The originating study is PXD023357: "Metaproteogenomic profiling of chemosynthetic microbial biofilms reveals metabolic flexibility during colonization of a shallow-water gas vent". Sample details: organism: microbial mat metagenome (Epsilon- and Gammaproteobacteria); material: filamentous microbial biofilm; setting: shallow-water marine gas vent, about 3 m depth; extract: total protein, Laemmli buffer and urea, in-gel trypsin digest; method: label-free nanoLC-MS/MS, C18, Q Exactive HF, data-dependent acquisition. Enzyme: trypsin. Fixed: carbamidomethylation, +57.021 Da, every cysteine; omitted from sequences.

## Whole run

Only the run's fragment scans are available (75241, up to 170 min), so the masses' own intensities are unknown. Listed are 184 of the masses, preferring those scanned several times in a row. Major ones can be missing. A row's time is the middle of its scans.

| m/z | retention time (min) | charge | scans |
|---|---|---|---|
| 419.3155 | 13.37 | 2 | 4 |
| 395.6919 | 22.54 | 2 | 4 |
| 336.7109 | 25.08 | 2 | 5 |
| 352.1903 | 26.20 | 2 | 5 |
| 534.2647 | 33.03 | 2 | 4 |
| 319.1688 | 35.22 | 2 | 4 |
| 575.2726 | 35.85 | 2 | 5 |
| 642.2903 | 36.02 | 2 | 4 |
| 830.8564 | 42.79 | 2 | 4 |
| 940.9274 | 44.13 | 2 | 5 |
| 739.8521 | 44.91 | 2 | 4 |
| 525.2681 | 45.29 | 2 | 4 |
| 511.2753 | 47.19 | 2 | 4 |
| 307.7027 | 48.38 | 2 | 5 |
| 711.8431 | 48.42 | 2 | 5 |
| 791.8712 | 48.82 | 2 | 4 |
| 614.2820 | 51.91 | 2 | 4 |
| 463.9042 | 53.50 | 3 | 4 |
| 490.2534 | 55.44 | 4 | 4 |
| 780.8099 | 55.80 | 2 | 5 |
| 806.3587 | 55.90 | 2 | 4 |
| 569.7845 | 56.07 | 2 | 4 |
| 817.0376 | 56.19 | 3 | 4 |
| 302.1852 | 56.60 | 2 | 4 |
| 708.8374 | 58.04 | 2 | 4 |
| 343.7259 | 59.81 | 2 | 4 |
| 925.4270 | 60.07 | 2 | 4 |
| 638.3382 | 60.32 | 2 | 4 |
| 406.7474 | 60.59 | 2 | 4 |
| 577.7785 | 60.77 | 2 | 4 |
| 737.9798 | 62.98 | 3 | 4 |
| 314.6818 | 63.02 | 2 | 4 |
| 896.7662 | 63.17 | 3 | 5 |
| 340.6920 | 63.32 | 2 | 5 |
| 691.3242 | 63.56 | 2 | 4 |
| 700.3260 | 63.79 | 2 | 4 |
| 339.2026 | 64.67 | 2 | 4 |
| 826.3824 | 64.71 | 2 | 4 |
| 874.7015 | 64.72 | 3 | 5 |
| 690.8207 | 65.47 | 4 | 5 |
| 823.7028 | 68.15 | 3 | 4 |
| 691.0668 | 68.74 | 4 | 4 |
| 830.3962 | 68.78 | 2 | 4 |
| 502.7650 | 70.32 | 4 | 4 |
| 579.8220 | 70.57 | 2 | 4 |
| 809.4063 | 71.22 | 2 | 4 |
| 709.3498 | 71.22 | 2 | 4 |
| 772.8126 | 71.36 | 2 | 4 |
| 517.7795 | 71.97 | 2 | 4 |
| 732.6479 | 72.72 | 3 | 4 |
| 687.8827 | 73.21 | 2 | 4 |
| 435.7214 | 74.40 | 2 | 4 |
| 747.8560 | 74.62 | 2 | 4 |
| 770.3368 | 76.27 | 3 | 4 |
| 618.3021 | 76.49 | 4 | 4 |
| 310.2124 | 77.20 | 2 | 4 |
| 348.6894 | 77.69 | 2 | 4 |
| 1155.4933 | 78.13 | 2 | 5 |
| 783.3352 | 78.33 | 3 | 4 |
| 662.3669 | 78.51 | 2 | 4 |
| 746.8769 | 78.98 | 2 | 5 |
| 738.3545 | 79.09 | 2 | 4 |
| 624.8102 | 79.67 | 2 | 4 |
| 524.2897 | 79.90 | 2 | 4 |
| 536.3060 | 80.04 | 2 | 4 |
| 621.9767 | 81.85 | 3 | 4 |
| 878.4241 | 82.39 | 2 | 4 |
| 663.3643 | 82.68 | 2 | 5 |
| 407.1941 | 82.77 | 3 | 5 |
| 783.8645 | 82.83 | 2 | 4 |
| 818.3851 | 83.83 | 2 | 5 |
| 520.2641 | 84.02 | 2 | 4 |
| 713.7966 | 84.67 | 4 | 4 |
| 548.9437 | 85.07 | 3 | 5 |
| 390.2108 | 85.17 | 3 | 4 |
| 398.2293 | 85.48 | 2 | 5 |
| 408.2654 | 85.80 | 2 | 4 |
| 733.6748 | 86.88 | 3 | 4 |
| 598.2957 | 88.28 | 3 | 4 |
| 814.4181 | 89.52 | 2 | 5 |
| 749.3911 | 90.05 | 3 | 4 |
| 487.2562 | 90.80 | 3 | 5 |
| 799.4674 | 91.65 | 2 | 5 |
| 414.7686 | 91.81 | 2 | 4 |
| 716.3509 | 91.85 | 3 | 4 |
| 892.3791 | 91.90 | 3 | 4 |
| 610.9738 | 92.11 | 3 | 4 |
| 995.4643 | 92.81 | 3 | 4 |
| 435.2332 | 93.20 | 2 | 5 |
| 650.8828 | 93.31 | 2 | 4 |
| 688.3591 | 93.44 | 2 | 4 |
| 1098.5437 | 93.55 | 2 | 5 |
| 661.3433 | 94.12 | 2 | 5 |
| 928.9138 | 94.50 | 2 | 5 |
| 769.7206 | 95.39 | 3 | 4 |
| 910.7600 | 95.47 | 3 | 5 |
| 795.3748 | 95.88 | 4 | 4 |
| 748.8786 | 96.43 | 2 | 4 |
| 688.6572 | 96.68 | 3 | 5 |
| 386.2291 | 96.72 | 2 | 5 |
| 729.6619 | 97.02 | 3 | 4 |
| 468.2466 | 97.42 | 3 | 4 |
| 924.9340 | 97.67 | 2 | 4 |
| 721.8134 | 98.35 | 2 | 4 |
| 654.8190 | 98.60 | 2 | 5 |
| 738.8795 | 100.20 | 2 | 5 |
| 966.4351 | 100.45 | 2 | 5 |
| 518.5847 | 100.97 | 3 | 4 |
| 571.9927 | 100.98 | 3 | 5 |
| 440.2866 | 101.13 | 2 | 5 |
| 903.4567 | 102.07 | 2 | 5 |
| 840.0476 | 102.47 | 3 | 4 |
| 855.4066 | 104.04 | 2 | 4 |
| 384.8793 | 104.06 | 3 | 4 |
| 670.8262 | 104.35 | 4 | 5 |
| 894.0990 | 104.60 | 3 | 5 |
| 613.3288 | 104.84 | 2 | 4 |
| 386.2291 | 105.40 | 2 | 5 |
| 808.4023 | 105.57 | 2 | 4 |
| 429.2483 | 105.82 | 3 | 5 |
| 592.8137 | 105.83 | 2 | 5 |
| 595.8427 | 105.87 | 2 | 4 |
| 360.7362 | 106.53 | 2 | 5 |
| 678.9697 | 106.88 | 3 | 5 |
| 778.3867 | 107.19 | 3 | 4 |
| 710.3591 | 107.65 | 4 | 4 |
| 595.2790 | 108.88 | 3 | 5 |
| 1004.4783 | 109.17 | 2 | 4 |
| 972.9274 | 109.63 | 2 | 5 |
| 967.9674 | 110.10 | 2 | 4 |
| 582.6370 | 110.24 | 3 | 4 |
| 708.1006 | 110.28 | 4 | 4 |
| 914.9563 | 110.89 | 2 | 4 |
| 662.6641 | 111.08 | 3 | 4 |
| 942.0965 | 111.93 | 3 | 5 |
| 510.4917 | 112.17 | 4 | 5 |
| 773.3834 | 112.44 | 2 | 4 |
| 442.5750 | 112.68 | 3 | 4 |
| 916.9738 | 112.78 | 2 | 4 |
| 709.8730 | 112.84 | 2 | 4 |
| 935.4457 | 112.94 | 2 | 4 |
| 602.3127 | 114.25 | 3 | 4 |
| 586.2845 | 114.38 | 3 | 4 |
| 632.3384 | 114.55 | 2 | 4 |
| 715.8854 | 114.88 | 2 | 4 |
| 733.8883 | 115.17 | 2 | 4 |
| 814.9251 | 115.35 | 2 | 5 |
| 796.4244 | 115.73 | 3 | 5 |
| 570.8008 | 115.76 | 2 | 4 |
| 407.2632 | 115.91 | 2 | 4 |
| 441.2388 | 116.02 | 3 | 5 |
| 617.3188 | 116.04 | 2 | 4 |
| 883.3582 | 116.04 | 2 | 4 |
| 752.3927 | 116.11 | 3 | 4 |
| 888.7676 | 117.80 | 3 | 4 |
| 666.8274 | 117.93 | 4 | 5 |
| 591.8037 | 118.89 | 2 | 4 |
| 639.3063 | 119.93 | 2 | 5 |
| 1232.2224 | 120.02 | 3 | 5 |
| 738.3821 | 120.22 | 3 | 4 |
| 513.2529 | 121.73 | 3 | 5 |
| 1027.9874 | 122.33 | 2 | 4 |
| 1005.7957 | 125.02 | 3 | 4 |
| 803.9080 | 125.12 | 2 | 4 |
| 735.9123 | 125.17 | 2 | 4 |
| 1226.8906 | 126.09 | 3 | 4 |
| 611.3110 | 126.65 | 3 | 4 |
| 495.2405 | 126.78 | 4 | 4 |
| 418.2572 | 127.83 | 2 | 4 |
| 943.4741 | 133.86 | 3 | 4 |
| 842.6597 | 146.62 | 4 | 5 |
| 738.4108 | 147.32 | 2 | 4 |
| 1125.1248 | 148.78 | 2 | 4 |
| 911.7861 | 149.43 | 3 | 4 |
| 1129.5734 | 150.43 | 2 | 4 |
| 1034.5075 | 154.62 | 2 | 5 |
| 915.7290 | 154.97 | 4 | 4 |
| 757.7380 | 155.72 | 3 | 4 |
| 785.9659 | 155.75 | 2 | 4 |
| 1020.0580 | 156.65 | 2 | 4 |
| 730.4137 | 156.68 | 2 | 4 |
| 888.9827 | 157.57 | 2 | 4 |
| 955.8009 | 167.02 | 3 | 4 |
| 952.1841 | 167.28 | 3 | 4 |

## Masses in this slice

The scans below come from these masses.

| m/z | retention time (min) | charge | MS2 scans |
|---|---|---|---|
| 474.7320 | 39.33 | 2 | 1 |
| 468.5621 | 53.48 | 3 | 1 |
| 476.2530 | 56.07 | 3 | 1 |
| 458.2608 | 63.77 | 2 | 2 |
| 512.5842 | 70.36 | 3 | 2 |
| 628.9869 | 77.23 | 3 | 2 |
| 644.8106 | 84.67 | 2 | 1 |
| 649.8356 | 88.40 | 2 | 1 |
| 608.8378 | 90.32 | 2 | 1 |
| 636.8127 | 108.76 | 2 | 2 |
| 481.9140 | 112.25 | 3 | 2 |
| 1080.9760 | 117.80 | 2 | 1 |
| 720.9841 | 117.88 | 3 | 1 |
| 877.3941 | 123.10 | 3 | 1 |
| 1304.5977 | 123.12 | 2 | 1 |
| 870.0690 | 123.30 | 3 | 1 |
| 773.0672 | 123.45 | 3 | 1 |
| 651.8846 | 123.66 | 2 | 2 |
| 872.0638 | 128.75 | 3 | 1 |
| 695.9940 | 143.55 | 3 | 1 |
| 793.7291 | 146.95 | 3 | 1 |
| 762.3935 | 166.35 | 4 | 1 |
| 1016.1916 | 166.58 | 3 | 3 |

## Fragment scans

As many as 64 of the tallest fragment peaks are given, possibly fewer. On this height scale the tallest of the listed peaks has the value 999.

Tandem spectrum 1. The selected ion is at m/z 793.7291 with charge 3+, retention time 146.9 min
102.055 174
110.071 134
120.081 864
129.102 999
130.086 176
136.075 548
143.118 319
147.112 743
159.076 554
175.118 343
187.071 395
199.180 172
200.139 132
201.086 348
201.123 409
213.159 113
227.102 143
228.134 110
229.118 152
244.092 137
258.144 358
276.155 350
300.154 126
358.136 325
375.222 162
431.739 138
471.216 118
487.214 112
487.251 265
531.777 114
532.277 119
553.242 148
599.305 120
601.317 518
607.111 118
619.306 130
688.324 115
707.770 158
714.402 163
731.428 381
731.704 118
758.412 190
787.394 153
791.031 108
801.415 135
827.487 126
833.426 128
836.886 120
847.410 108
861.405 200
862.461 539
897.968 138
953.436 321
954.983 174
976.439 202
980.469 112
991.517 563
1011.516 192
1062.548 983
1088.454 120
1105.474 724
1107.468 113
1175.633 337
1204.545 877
Candidates, best first:
* DAGNLDKFDEVIAEMKEVVEK - 0.99
What each peak is: 102.055 Imm-E | 120.081 Imm-F | 129.102 y1-H2O | 130.086 y1-NH3 | 147.112 y1 | 159.076 a2 | 187.071 b2 | 200.139 internal-NL-CO | 201.086 internal-AE | 201.123 internal-LD-CO | 213.159 internal-VI | 228.134 internal-NL | 229.118 internal-LD | 244.092 b3 | 258.144 y2-H2O | 276.155 y2 | 358.136 b4 | 375.222 y3 | 431.739 y7²⁺ | 471.216 b5 | 487.251 y8-H2O²⁺ | 531.777 y9²⁺ | 532.277 y9²⁺+i | 553.242 b10²⁺ | 714.402 y6-NH3 | 731.428 y6 | 731.704 y19³⁺ | 833.426 y14²⁺ | 861.405 b8 | 862.461 y7 | 953.436 b17²⁺ | 954.983 y16²⁺ | 976.439 b9 | 991.517 y8 | 1011.516 y17²⁺ | 1062.548 y9 | 1088.454 b10-NH3 | 1105.474 b10 | 1175.633 y10 | 1204.545 b11

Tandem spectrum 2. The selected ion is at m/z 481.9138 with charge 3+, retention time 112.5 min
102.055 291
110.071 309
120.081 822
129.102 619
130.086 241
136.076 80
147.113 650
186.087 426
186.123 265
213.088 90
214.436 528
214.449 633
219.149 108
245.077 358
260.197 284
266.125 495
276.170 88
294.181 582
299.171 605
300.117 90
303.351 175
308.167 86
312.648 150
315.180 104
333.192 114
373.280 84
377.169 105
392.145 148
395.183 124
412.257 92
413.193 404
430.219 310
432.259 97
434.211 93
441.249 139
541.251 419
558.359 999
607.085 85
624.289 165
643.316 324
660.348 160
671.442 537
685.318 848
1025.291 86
Candidates, best first:
* GKFVNNVDEFFK - 0.99
What each peak is: 102.055 Imm-E | 120.081 Imm-F | 129.102 y1-H2O | 130.086 y1-NH3 | 147.113 y1 | 186.123 b2 | 276.170 y2-H2O | 294.181 y2 | 315.180 b3-H2O | 333.192 b3 | 392.145 internal-DEF | 432.259 b4 | 441.249 y3 | 643.316 b6-NH3 | 660.348 b6 | 685.318 y5
Further peaks fit a co-eluting peptide: HQFQTEIGQLLK, charge 3, m/z 481.26; its peaks: 260.197 y2 | 266.125 b2 | 373.280 y3 | 413.193 b3 | 541.251 b4 | 558.359 y5 | 671.442 y6

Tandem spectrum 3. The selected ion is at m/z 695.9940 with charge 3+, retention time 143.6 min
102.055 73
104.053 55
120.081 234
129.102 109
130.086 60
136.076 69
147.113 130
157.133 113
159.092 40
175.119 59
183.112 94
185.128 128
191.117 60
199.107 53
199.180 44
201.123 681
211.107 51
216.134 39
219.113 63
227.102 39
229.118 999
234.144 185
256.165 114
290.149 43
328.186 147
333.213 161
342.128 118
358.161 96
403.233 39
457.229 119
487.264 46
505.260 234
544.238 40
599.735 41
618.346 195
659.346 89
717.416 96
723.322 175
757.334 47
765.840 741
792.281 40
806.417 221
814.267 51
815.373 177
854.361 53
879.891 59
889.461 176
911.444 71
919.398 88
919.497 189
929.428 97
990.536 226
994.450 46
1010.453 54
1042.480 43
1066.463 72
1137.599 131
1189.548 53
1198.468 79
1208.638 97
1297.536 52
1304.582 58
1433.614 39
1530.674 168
Candidates, best first:
* VEVEVPEDYMGDVIGDVAK with a sodium ion in place of a proton (+21.982 Da) (unlocalised) - 0.40
What each peak is: 102.055 Imm-E | 104.053 Imm-M | 129.102 y1-H2O | 130.086 y1-NH3 | 136.076 Imm-Y | 147.113 y1 | 199.107 internal-PE-CO | 201.123 a2 | 211.107 b2-H2O | 227.102 internal-PE | 229.118 b2 | 328.186 b3 | 342.128 internal-PED | 358.161 internal-EVE | 457.229 b4 | 757.334 y14-NH3²⁺ | 765.840 y14²⁺ | 815.373 y15²⁺ | 879.891 y16²⁺ | 929.428 y17²⁺ | 1042.480 b9-H2O | 1189.548 y11 | 1304.582 y12 | 1433.614 y13 | 1530.674 y14

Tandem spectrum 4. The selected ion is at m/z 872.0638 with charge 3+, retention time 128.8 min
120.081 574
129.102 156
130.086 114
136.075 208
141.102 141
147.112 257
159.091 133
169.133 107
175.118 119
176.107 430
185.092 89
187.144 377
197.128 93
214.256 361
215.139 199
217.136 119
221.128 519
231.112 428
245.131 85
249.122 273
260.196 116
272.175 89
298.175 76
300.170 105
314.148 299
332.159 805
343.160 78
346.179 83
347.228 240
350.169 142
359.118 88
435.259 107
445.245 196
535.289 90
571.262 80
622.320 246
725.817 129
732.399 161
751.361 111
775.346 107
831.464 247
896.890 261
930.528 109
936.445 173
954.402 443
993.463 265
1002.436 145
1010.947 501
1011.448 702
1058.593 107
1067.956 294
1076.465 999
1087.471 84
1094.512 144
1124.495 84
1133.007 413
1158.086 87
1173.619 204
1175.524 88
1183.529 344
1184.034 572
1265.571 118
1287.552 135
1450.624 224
Candidates, best first: not identified

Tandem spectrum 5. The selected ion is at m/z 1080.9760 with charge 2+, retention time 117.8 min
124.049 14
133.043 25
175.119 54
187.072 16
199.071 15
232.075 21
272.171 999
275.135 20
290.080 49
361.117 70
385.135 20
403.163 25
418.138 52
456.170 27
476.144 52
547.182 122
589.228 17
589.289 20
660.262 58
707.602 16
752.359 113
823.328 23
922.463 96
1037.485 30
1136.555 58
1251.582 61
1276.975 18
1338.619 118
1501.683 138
Candidates, best first:
* ADACEIYSDVDGIYTTDPR - 0.99
What each peak is: 133.043 Imm-C(cam) | 175.119 y1 | 187.072 b2 | 232.075 internal-AC | 272.171 y2 | 290.080 internal-CE | 361.117 internal-ACE | 403.163 internal-CEI | 418.138 b4 | 476.144 internal-DACE | 547.182 b5 | 589.289 y5 | 660.262 b6 | 752.359 y6 | 823.328 b7 | 922.463 y8 | 1037.485 y9 | 1136.555 y10 | 1251.582 y11 | 1338.619 y12 | 1501.683 y13

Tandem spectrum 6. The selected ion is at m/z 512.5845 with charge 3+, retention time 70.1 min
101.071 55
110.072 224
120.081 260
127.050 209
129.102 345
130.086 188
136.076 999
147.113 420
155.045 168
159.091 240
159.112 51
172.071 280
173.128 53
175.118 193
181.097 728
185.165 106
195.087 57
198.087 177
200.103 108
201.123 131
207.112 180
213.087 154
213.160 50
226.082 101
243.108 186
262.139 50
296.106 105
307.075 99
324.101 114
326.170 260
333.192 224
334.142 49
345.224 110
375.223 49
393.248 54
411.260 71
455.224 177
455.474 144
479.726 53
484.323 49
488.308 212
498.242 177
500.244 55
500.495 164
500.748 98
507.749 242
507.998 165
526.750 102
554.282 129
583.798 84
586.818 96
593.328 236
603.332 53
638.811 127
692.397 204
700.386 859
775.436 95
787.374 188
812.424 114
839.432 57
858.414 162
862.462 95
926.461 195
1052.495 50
Candidates, best first:
* GNAQLGHAGAYYWK - 0.99
What each peak is: 101.071 Imm-Q | 110.072 Imm-H | 129.102 y1-H2O | 130.086 y1-NH3 | 136.076 Imm-Y | 147.113 y1 | 155.045 b2-NH3 | 159.091 Imm-W | 172.071 b2 | 200.103 internal-AGA | 226.082 b3-NH3 | 243.108 b3 | 333.192 y2 | 498.242 y8²⁺ | 526.750 y9²⁺ | 638.811 y11-NH3²⁺ | 787.374 y6 | 858.414 y7 | 1052.495 y9

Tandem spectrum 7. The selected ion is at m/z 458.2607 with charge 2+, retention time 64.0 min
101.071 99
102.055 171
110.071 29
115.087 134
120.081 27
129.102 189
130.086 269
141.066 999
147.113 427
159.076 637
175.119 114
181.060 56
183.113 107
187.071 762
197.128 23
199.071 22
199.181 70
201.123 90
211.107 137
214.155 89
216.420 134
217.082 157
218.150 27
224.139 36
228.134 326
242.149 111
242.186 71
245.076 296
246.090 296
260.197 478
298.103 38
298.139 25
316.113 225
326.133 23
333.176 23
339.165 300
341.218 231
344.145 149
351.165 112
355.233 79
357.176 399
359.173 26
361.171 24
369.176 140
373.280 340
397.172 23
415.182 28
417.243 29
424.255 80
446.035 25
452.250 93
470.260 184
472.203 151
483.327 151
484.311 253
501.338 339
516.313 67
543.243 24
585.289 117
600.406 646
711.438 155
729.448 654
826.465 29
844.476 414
Candidates, best first:
* ADEVQILK - 0.99
What each peak is: 101.071 Imm-Q | 102.055 Imm-E | 129.102 y1-H2O | 130.086 y1-NH3 | 147.113 y1 | 159.076 a2 | 187.071 b2 | 214.155 internal-QI-CO | 217.082 internal-DE-CO | 228.134 internal-VQ | 242.149 internal-QI | 242.186 y2-H2O | 245.076 internal-DE | 260.197 y2 | 298.103 b3-H2O | 316.113 b3 | 326.133 internal-DEV-H2O | 339.165 internal-EVQ-H2O | 341.218 internal-VQI | 344.145 internal-DEV | 355.233 internal-QIL | 357.176 internal-EVQ | 373.280 y3 | 397.172 b4-H2O | 415.182 b4 | 470.260 internal-EVQI | 472.203 internal-DEVQ | 483.327 y4-H2O | 484.311 y4-NH3 | 501.338 y4 | 543.243 b5 | 600.406 y5 | 711.438 y6-H2O | 729.448 y6 | 826.465 y7-H2O | 844.476 y7

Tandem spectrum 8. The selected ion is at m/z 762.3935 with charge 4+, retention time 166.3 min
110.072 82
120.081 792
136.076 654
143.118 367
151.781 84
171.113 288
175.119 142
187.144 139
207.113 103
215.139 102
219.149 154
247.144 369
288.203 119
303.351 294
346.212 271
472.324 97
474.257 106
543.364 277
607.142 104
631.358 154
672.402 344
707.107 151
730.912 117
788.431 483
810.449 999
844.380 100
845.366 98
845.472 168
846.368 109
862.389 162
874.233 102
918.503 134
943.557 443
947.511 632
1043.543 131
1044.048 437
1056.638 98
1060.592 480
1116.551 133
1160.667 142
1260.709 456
Candidates, best first:
* AVDEYGNLVYSFIDTVTVLHPYYVIR - 0.90
What each peak is: 110.072 Imm-H | 120.081 Imm-F | 136.076 Imm-Y | 143.118 a2 | 171.113 b2 | 175.119 y1 | 288.203 y2 | 474.257 y7²⁺ | 730.912 y12²⁺ | 788.431 y13²⁺ | 810.449 y6 | 844.380 b8-H2O | 845.366 b8-NH3 | 862.389 b8 | 918.503 y15²⁺ | 947.511 y7 | 1043.543 y17²⁺ | 1060.592 y8 | 1260.709 y10

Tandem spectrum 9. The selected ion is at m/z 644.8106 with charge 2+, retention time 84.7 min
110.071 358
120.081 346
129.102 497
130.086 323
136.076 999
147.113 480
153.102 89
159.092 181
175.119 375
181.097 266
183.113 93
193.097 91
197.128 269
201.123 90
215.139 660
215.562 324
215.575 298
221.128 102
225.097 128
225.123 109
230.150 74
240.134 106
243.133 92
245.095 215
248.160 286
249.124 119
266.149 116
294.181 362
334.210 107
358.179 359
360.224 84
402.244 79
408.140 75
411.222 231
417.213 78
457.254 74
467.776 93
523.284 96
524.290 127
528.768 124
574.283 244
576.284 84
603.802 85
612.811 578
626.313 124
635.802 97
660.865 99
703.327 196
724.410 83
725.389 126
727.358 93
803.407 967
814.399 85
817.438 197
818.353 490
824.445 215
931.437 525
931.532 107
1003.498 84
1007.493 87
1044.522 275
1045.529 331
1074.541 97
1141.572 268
Candidates, best first:
* M[+15.9949]PLIDEYYTK - 0.99
What each peak is: 129.102 y1-H2O | 130.086 y1-NH3 | 136.076 Imm-Y | 147.113 y1 | 181.097 b2-CH4SO | 230.150 y2-H2O | 245.095 b2 | 248.160 y2 | 294.181 b3-CH4SO | 358.179 b3 | 408.140 internal-DEY | 411.222 y3 | 574.283 y4 | 612.811 parent-CH4SO²⁺ | 635.802 parent-H2O²⁺ | 703.327 y5 | 814.399 b7-CH4SO | 818.353 y6 | 931.437 y7 | 1044.522 y8 | 1045.529 y8+i | 1141.572 y9

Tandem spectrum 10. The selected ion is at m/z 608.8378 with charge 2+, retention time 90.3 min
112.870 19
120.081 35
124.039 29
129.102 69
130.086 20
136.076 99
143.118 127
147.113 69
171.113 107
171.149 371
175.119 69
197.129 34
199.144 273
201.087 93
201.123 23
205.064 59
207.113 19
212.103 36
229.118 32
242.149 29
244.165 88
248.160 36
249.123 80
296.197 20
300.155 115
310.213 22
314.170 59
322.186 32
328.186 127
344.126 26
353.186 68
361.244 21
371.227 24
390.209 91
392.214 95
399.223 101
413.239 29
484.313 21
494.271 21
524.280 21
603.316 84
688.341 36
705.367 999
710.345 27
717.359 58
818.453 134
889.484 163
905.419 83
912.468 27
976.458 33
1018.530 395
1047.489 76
Candidates, best first:
* VVEALPNATFR - 0.99
What each peak is: 120.081 Imm-F | 171.149 a2 | 175.119 y1 | 199.144 b2 | 201.087 internal-EA | 201.123 internal-VE-CO | 212.103 internal-PN | 229.118 internal-VE | 249.123 internal-TF | 300.155 internal-VEA | 314.170 internal-EAL | 322.186 y2 | 328.186 b3 | 353.186 y6²⁺ | 371.227 a4 | 399.223 b4 | 413.239 internal-VEAL | 494.271 y4 | 688.341 y6-NH3 | 705.367 y6 | 818.453 y7 | 889.484 y8 | 1018.530 y9
Further peaks fit a co-eluting peptide: AVAAGMNPMDLK, charge 2, m/z 609.30; its peaks: 147.113 y1 | 171.113 b2 | 242.149 b3 | 603.316 y5 | 717.359 y6 | 905.419 y8 | 976.458 y9 | 1047.489 y10

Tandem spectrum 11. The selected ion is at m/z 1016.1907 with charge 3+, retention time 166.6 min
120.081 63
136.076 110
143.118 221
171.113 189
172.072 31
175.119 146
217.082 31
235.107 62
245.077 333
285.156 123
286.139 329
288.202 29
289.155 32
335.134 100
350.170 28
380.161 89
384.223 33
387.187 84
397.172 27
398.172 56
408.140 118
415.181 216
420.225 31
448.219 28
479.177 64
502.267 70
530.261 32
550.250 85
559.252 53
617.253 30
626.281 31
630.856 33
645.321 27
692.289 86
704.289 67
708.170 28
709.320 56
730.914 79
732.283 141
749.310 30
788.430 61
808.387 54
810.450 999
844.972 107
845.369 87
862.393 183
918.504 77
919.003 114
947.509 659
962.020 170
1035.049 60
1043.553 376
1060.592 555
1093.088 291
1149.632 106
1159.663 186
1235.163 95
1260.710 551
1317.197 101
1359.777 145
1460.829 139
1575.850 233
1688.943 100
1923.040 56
The same neutral mass as scan 8, in a different charge state and at about the same time. Shared peaks include that scan's y6, y7, y8, y10, y12²⁺, y13²⁺, y15²⁺ and y17²⁺.
Candidates, best first:
* AVDEYGNLVYSFIDTVTVLHPYYVIR - 0.99
What each peak is: 120.081 Imm-F | 136.076 Imm-Y | 143.118 a2 | 171.113 b2 | 172.072 internal-GN | 175.119 y1 | 217.082 internal-DT | 235.107 internal-SF | 245.077 internal-DE | 285.156 internal-GNL | 286.139 b3 | 288.202 y2 | 335.134 internal-YGN | 350.170 internal-VYS | 380.161 internal-YSF-H2O | 384.223 internal-GNLV | 387.187 a4 | 397.172 b4-H2O | 398.172 internal-YSF | 408.140 internal-DEY | 415.181 b4 | 448.219 internal-YGNL | 617.253 b6-H2O | 630.856 y10²⁺ | 730.914 y12²⁺ | 732.283 b7-NH3 | 749.310 b7 | 788.430 y13²⁺ | 810.450 y6 | 844.972 y14²⁺ | 845.369 b8-NH3 | 862.393 b8 | 918.504 y15²⁺ | 919.003 y15²⁺+i | 947.509 y7 | 962.020 y16²⁺ | 1035.049 y17-NH3²⁺ | 1043.553 y17²⁺ | 1060.592 y8 | 1093.088 y18²⁺ | 1149.632 y19²⁺ | 1159.663 y9 | 1235.163 y21²⁺ | 1260.710 y10 | 1359.777 y11 | 1460.829 y12 | 1575.850 y13 | 1688.943 y14 | 1923.040 y16

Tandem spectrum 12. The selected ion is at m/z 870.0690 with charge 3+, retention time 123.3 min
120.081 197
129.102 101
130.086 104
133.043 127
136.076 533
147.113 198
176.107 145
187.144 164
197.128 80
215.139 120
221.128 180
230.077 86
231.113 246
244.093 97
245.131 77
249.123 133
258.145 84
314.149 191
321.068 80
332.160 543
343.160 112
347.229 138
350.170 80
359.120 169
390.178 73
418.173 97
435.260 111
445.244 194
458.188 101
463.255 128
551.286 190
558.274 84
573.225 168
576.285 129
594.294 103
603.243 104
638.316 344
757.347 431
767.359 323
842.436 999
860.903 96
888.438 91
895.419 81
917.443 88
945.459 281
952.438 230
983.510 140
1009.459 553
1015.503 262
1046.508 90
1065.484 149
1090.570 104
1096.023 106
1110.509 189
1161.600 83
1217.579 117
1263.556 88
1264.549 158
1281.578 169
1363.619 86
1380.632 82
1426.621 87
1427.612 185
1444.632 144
Candidates, best first:
* FTTIMLDNEVYGNTGGQESGM[+15.9949]SIK - 0.99
What each peak is: 120.081 Imm-F | 129.102 y1-H2O | 130.086 y1-NH3 | 136.076 Imm-Y | 147.113 y1 | 187.144 internal-TI-CO | 197.128 internal-TI-H2O | 215.139 internal-TI | 221.128 a2 | 230.077 internal-DN | 231.113 b2-H2O | 244.093 internal-NE | 245.131 internal-IM | 249.123 b2 | 332.160 b3-H2O | 343.160 internal-LDN | 347.229 y3 | 350.170 b3 | 359.120 internal-DNE | 435.260 a4 | 445.244 b4-H2O | 458.188 internal-DNEV | 463.255 b4 | 551.286 y5 | 576.285 b5-H2O | 594.294 b5 | 638.316 y6 | 767.359 y7 | 888.438 y9-CH4SO | 895.419 y8 | 945.459 y10-CH4SO | 952.438 y9 | 1009.459 y10 | 1046.508 y11-CH4SO | 1065.484 b9 | 1110.509 y11 | 1217.579 y13-CH4SO | 1263.556 y13-H2O | 1264.549 y13-NH3 | 1281.578 y13 | 1380.632 y14-CH4SO | 1426.621 y14-H2O | 1427.612 y14-NH3 | 1444.632 y14

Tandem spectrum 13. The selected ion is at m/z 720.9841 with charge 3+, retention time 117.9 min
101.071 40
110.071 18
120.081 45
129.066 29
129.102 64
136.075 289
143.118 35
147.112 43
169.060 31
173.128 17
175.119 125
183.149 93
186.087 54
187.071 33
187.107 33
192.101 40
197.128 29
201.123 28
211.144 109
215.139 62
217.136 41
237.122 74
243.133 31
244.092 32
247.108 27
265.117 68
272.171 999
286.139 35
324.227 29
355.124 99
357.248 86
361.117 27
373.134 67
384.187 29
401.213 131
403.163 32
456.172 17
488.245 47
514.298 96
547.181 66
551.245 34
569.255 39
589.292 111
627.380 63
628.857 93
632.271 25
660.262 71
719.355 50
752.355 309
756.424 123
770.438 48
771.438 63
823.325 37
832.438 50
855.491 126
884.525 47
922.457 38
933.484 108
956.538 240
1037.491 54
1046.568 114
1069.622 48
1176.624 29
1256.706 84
The same neutral mass as scan 5, in a different charge state and at about the same time. Recurring here: scan 5's b6, b7, y1, y2, y5, y6, y8 and y9.
Candidates, best first:
* ADACEIYSDVDGIYTTDPR - 0.99
What each peak is: 136.075 Imm-Y | 169.060 b2-H2O | 175.119 y1 | 187.071 b2 | 215.139 internal-EI-CO | 237.122 internal-YT-CO | 243.133 internal-EI | 247.108 internal-YT-H2O | 265.117 internal-YT | 272.171 y2 | 286.139 internal-DGI | 361.117 internal-ACE | 403.163 internal-CEI | 488.245 y4 | 547.181 b5 | 589.292 y5 | 632.271 a6 | 660.262 b6 | 752.355 y6 | 823.325 b7 | 922.457 y8 | 1037.491 y9

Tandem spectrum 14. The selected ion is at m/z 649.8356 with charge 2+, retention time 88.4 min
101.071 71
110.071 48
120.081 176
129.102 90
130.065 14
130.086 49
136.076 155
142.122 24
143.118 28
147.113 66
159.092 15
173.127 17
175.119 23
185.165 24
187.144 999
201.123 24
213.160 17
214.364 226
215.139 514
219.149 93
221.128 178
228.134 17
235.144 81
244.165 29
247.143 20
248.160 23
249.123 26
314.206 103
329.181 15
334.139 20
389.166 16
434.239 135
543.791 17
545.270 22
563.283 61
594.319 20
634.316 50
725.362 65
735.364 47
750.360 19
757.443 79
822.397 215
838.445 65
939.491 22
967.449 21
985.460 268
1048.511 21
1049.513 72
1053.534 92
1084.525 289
Candidates, best first:
* TIVYSTAEWTK - 0.98
What each peak is: 129.102 y1-H2O | 130.086 y1-NH3 | 136.076 Imm-Y | 147.113 y1 | 159.092 Imm-W | 185.165 internal-IV-CO | 187.144 a2 | 213.160 internal-IV | 215.139 b2 | 248.160 y2 | 314.206 b3 | 389.166 internal-STAE | 434.239 y3 | 545.270 y4-H2O | 563.283 y4 | 634.316 y5 | 735.364 y6 | 822.397 y7 | 967.449 y8-H2O | 985.460 y8 | 1084.525 y9

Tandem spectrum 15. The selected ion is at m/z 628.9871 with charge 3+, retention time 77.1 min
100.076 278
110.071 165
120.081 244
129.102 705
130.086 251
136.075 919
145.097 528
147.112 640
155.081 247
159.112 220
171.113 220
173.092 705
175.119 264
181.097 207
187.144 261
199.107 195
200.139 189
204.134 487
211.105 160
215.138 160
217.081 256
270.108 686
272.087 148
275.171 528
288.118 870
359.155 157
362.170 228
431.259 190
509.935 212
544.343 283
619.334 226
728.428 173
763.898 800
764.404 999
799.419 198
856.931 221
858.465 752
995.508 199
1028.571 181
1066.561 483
Candidates, best first:
* ATDAPTYVAHGAADIGVAGK - 0.99
What each peak is: 110.071 Imm-H | 129.102 y1-H2O | 130.086 y1-NH3 | 136.075 Imm-Y | 145.097 a2 | 147.112 y1 | 155.081 b2-H2O | 171.113 internal-VA | 173.092 b2 | 181.097 internal-PT-H2O | 199.107 internal-PT | 204.134 y2 | 217.081 internal-TD | 270.108 b3-H2O | 275.171 y3 | 288.118 b3 | 359.155 b4 | 362.170 internal-PTY | 431.259 y5 | 544.343 y6 | 763.898 y16²⁺ | 764.404 y16²⁺+i | 799.419 y17²⁺ | 856.931 y18²⁺ | 858.465 y10 | 1066.561 y12

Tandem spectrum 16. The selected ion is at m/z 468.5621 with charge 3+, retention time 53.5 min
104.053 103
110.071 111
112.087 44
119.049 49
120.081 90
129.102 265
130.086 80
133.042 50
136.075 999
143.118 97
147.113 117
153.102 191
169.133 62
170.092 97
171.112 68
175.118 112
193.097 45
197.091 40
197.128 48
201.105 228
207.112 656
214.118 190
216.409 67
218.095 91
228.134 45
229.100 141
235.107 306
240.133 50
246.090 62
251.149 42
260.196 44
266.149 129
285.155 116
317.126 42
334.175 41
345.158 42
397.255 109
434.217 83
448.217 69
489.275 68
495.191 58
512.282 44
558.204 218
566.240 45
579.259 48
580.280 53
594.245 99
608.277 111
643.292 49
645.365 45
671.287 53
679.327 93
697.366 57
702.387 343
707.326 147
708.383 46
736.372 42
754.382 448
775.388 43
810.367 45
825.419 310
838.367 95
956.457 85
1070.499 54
Candidates, best first:
* YAVNMAGGQDHLK - 0.99
What each peak is: 104.053 Imm-M | 110.071 Imm-H | 129.102 y1-H2O | 130.086 y1-NH3 | 136.075 Imm-Y | 143.118 internal-AV-CO | 147.113 y1 | 171.112 internal-AV | 207.112 a2 | 214.118 internal-VN | 218.095 internal-NM-CO | 235.107 b2 | 246.090 internal-NM | 251.149 internal-HL | 260.196 y2 | 285.155 internal-AVN | 317.126 internal-NMA | 334.175 b3 | 345.158 internal-VNM | 397.255 y3 | 448.217 b4 | 512.282 y4 | 579.259 b5 | 697.366 y6 | 736.372 y7-H2O | 754.382 y7 | 825.419 y8 | 956.457 y9 | 1070.499 y10

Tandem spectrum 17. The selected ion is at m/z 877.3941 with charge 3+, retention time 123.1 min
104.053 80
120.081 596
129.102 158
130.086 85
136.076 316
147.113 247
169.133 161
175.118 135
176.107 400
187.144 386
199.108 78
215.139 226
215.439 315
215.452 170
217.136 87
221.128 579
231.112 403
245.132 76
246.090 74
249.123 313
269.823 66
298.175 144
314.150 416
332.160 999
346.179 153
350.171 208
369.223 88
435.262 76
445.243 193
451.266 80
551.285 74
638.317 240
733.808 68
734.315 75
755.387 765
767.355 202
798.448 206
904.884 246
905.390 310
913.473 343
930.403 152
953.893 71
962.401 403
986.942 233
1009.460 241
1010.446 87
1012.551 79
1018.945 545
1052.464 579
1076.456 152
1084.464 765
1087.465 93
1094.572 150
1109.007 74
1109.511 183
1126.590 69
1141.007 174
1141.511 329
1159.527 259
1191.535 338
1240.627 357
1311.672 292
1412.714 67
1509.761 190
Relative to scan 12, this peptide measures about 21.98 Da heavier. Shared peaks include scan 12's b2, b3, y1, y5, y6, y7 and y10. Moved by the same mass: scan 12's b9 to 1087.465.
Candidates, best first:
* FTTIMLDNEVYGNTGGQESGM[+15.9949]SIK + a sodium ion in place of a proton (+21.982 Da) (site open) - 0.90
What each peak is: 104.053 Imm-M | 120.081 Imm-F | 129.102 y1-H2O | 130.086 y1-NH3 | 136.076 Imm-Y | 147.113 y1 | 187.144 internal-TI-CO | 215.139 internal-TI | 217.136 internal-IM-CO | 221.128 a2 | 231.112 b2-H2O | 245.132 internal-IM | 249.123 b2 | 332.160 b3-H2O | 346.179 internal-TIM | 350.171 b3 | 445.243 b4-H2O | 551.285 y5 | 638.317 y6 | 767.355 y7 | 904.884 y17²⁺ | 905.390 y17²⁺+i | 930.403 y18-CH4SO²⁺ | 953.893 y18-NH3²⁺ | 962.401 y18²⁺ | 986.942 y19-CH4SO²⁺ | 1009.460 y10 | 1018.945 y19²⁺ | 1052.464 y20-CH4SO²⁺ | 1084.464 y20²⁺ | 1087.465 b9 | 1109.007 y21-CH4SO²⁺ | 1109.511 y21-CH4SO²⁺+i | 1141.007 y21²⁺ | 1141.511 y21²⁺+i | 1159.527 y22-CH4SO²⁺ | 1191.535 y22²⁺

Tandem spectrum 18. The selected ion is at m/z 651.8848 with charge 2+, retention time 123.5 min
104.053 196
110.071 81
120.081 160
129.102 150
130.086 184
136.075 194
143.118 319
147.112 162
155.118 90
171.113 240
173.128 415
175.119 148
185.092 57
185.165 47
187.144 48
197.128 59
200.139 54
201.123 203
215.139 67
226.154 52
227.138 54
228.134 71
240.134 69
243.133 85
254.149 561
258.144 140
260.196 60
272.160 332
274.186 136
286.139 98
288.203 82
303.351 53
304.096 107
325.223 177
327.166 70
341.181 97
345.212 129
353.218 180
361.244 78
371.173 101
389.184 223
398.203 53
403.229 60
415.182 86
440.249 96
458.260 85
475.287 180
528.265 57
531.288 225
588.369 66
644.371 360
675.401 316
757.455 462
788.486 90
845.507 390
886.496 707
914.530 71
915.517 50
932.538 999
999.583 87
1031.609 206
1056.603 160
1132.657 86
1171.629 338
Candidates, best first:
* GLTVSGLSINTLK - 0.99
What each peak is: 129.102 y1-H2O | 130.086 y1-NH3 | 143.118 a2 | 147.112 y1 | 171.113 b2 | 173.128 internal-TV-CO | 187.144 internal-LT-CO | 197.128 internal-LT-H2O | 200.139 internal-IN-CO | 201.123 internal-TV | 215.139 internal-LT | 228.134 internal-IN | 240.134 internal-SGL-H2O | 254.149 b3-H2O | 258.144 internal-SGL | 260.196 y2 | 272.160 b3 | 353.218 b4-H2O | 361.244 y3 | 440.249 b5-H2O | 458.260 b5 | 475.287 y4 | 588.369 y5 | 675.401 y6 | 788.486 y7 | 845.507 y8 | 914.530 y9-H2O | 915.517 y9-NH3 | 932.538 y9 | 1031.609 y10 | 1132.657 y11

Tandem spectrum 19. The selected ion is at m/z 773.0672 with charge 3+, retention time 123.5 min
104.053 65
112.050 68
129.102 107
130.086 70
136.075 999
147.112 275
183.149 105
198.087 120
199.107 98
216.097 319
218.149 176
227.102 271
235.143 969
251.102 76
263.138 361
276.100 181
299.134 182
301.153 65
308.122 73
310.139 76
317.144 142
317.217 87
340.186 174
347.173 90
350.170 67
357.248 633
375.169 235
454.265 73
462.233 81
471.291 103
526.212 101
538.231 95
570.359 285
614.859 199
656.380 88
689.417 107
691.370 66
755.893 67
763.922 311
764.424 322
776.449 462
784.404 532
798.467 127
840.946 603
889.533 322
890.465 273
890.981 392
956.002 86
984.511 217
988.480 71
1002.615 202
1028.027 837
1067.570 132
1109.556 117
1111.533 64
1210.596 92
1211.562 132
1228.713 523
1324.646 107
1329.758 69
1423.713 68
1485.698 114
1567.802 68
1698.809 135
Candidates, best first:
* VYSGMVIGESARPGDLDVNPLK - 0.99
What each peak is: 104.053 Imm-M | 129.102 y1-H2O | 130.086 y1-NH3 | 136.075 Imm-Y | 147.112 y1 | 235.143 a2 | 251.102 internal-YS | 263.138 b2 | 276.100 internal-SGM | 308.122 internal-YSG | 350.170 b3 | 357.248 y3 | 375.169 internal-SGMV | 454.265 y4-NH3 | 471.291 y4 | 538.231 b5 | 570.359 y5 | 691.370 y13²⁺ | 755.893 y14²⁺ | 784.404 y15²⁺ | 798.467 y7 | 840.946 y16²⁺ | 956.002 y18²⁺ | 984.511 y19²⁺ | 1028.027 y20²⁺ | 1067.570 y10 | 1109.556 y21²⁺ | 1567.802 y15

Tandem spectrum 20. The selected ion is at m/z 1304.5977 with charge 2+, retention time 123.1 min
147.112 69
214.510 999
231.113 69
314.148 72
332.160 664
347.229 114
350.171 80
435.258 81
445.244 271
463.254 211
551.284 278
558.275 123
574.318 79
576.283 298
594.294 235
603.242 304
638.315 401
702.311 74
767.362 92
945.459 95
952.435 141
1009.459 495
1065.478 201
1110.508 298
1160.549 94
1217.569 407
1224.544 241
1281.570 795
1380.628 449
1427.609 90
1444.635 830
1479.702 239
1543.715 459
Same neutral mass as scan 12, in a different charge state and at about the same time. The peaks in common include scan 12's y5, y6, y7, y9, y10, y11, y13 and y14.
Candidates, best first:
* FTTIMLDNEVYGNTGGQESGM[+15.9949]SIK - 0.99
What each peak is: 147.112 y1 | 231.113 b2-H2O | 332.160 b3-H2O | 347.229 y3 | 350.171 b3 | 435.258 a4 | 445.244 b4-H2O | 463.254 b4 | 551.284 y5 | 574.318 y6-CH4SO | 576.283 b5-H2O | 594.294 b5 | 638.315 y6 | 767.362 y7 | 945.459 y10-CH4SO | 952.435 y9 | 1009.459 y10 | 1110.508 y11 | 1160.549 y12-CH4SO | 1217.569 y13-CH4SO | 1224.544 y12 | 1281.570 y13 | 1380.628 y14-CH4SO | 1427.609 y14-NH3 | 1444.635 y14 | 1479.702 y15-CH4SO | 1543.715 y15

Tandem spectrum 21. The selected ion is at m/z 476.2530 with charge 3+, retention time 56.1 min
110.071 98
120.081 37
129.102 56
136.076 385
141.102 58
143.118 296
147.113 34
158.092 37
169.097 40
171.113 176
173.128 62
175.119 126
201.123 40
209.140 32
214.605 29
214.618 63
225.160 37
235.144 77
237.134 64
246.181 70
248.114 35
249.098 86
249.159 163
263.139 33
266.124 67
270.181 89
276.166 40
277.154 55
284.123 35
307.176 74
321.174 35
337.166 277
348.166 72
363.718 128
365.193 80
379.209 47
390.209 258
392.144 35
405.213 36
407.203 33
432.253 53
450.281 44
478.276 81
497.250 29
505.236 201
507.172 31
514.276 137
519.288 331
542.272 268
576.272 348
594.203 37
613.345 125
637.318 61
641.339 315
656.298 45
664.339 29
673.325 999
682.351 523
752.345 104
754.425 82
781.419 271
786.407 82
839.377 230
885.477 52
Candidates, best first: no peptide assigned

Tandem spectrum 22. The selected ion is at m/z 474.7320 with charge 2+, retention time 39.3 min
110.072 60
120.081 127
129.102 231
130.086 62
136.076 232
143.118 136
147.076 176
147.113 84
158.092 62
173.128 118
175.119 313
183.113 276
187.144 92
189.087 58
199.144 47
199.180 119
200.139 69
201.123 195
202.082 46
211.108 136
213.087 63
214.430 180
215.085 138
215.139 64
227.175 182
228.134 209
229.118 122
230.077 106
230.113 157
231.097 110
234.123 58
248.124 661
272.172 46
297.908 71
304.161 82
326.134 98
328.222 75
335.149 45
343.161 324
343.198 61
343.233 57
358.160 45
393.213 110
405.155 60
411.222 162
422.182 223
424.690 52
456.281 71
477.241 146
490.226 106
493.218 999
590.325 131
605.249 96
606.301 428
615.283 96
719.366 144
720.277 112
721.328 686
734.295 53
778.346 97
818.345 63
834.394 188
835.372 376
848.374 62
Candidates, best first:
* LNDIASCR - 0.98
What each peak is: 158.092 y1-NH3 | 175.119 y1 | 200.139 a2 | 201.123 internal-DI-CO | 202.082 internal-ND-CO | 211.108 b2-NH3 | 228.134 b2 | 229.118 internal-DI | 230.077 internal-ND | 326.134 b3-NH3 | 335.149 y2 | 343.161 b3 | 405.155 y3-NH3 | 422.182 y3 | 493.218 y4 | 606.301 y5 | 721.328 y6 | 818.345 y7-NH3 | 835.372 y7

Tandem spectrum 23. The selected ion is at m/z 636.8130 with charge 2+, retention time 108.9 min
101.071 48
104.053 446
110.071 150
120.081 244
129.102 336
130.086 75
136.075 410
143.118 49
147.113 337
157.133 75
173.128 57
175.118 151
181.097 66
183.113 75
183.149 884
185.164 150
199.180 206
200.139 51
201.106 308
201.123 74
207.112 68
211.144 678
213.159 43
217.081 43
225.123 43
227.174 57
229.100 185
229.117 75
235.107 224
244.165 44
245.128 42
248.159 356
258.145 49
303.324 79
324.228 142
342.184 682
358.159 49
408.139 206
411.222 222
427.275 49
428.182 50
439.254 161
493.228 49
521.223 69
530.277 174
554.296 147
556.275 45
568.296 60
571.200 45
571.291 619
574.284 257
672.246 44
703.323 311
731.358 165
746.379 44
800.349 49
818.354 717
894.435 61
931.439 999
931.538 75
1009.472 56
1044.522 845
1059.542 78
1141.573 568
Against scan 9, this peptide measures about 16.00 Da lighter. Shared peaks include that scan's y2, y3, y4, y5, y6, y7, y8 and y9. Moved by the same mass: scan 9's b2 to 229.100, b3 to 342.184.
Candidates, best first:
* MPLIDEYYTK - 0.99
What each peak is: 104.053 Imm-M | 129.102 y1-H2O | 130.086 y1-NH3 | 136.075 Imm-Y | 147.113 y1 | 183.149 internal-PL-CO | 199.180 internal-LI-CO | 201.106 a2 | 201.123 internal-ID-CO | 211.144 internal-PL | 227.174 internal-LI | 229.100 b2 | 229.117 internal-ID | 248.159 y2 | 324.228 internal-PLI | 342.184 b3 | 358.159 internal-IDE | 408.139 internal-DEY | 411.222 y3 | 428.182 internal-YYT | 439.254 internal-PLID | 521.223 internal-IDEY | 556.275 y4-H2O | 568.296 internal-PLIDE | 571.200 internal-DEYY | 571.291 y9²⁺ | 574.284 y4 | 703.323 y5 | 731.358 internal-PLIDEY | 800.349 y6-H2O | 818.354 y6 | 931.439 y7 | 1044.522 y8 | 1141.573 y9

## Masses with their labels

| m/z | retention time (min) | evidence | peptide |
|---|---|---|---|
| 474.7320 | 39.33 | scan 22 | LNDIASCR |
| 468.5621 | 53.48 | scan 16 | YAVNMAGGQDHLK |
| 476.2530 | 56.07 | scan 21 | not assigned |
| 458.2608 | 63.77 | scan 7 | ADEVQILK |
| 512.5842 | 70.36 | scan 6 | GNAQLGHAGAYYWK |
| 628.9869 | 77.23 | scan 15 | ATDAPTYVAHGAADIGVAGK |
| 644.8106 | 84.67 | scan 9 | M[+15.9949]PLIDEYYTK |
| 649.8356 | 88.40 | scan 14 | TIVYSTAEWTK |
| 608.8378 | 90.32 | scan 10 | VVEALPNATFR |
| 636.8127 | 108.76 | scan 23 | MPLIDEYYTK |
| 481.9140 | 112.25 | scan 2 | GKFVNNVDEFFK |
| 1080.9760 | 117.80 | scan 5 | ADACEIYSDVDGIYTTDPR |
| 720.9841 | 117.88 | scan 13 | ADACEIYSDVDGIYTTDPR |
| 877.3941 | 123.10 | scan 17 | FTTIMLDNEVYGNTGGQESGM[+15.9949]SIK + a sodium ion in place of a proton (+21.982 Da) (site open) |
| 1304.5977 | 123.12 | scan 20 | FTTIMLDNEVYGNTGGQESGM[+15.9949]SIK |
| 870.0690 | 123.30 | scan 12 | FTTIMLDNEVYGNTGGQESGM[+15.9949]SIK |
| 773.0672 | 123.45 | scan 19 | VYSGMVIGESARPGDLDVNPLK |
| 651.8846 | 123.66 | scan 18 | GLTVSGLSINTLK |
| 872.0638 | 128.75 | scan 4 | not assigned |
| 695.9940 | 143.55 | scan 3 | VEVEVPEDYMGDVIGDVAK and a sodium ion in place of a proton (+21.982 Da), position not fixed by the fragments (only a guess) |
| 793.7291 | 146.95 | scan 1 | DAGNLDKFDEVIAEMKEVVEK |
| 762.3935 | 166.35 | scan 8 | AVDEYGNLVYSFIDTVTVLHPYYVIR |
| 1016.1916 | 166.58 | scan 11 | AVDEYGNLVYSFIDTVTVLHPYYVIR |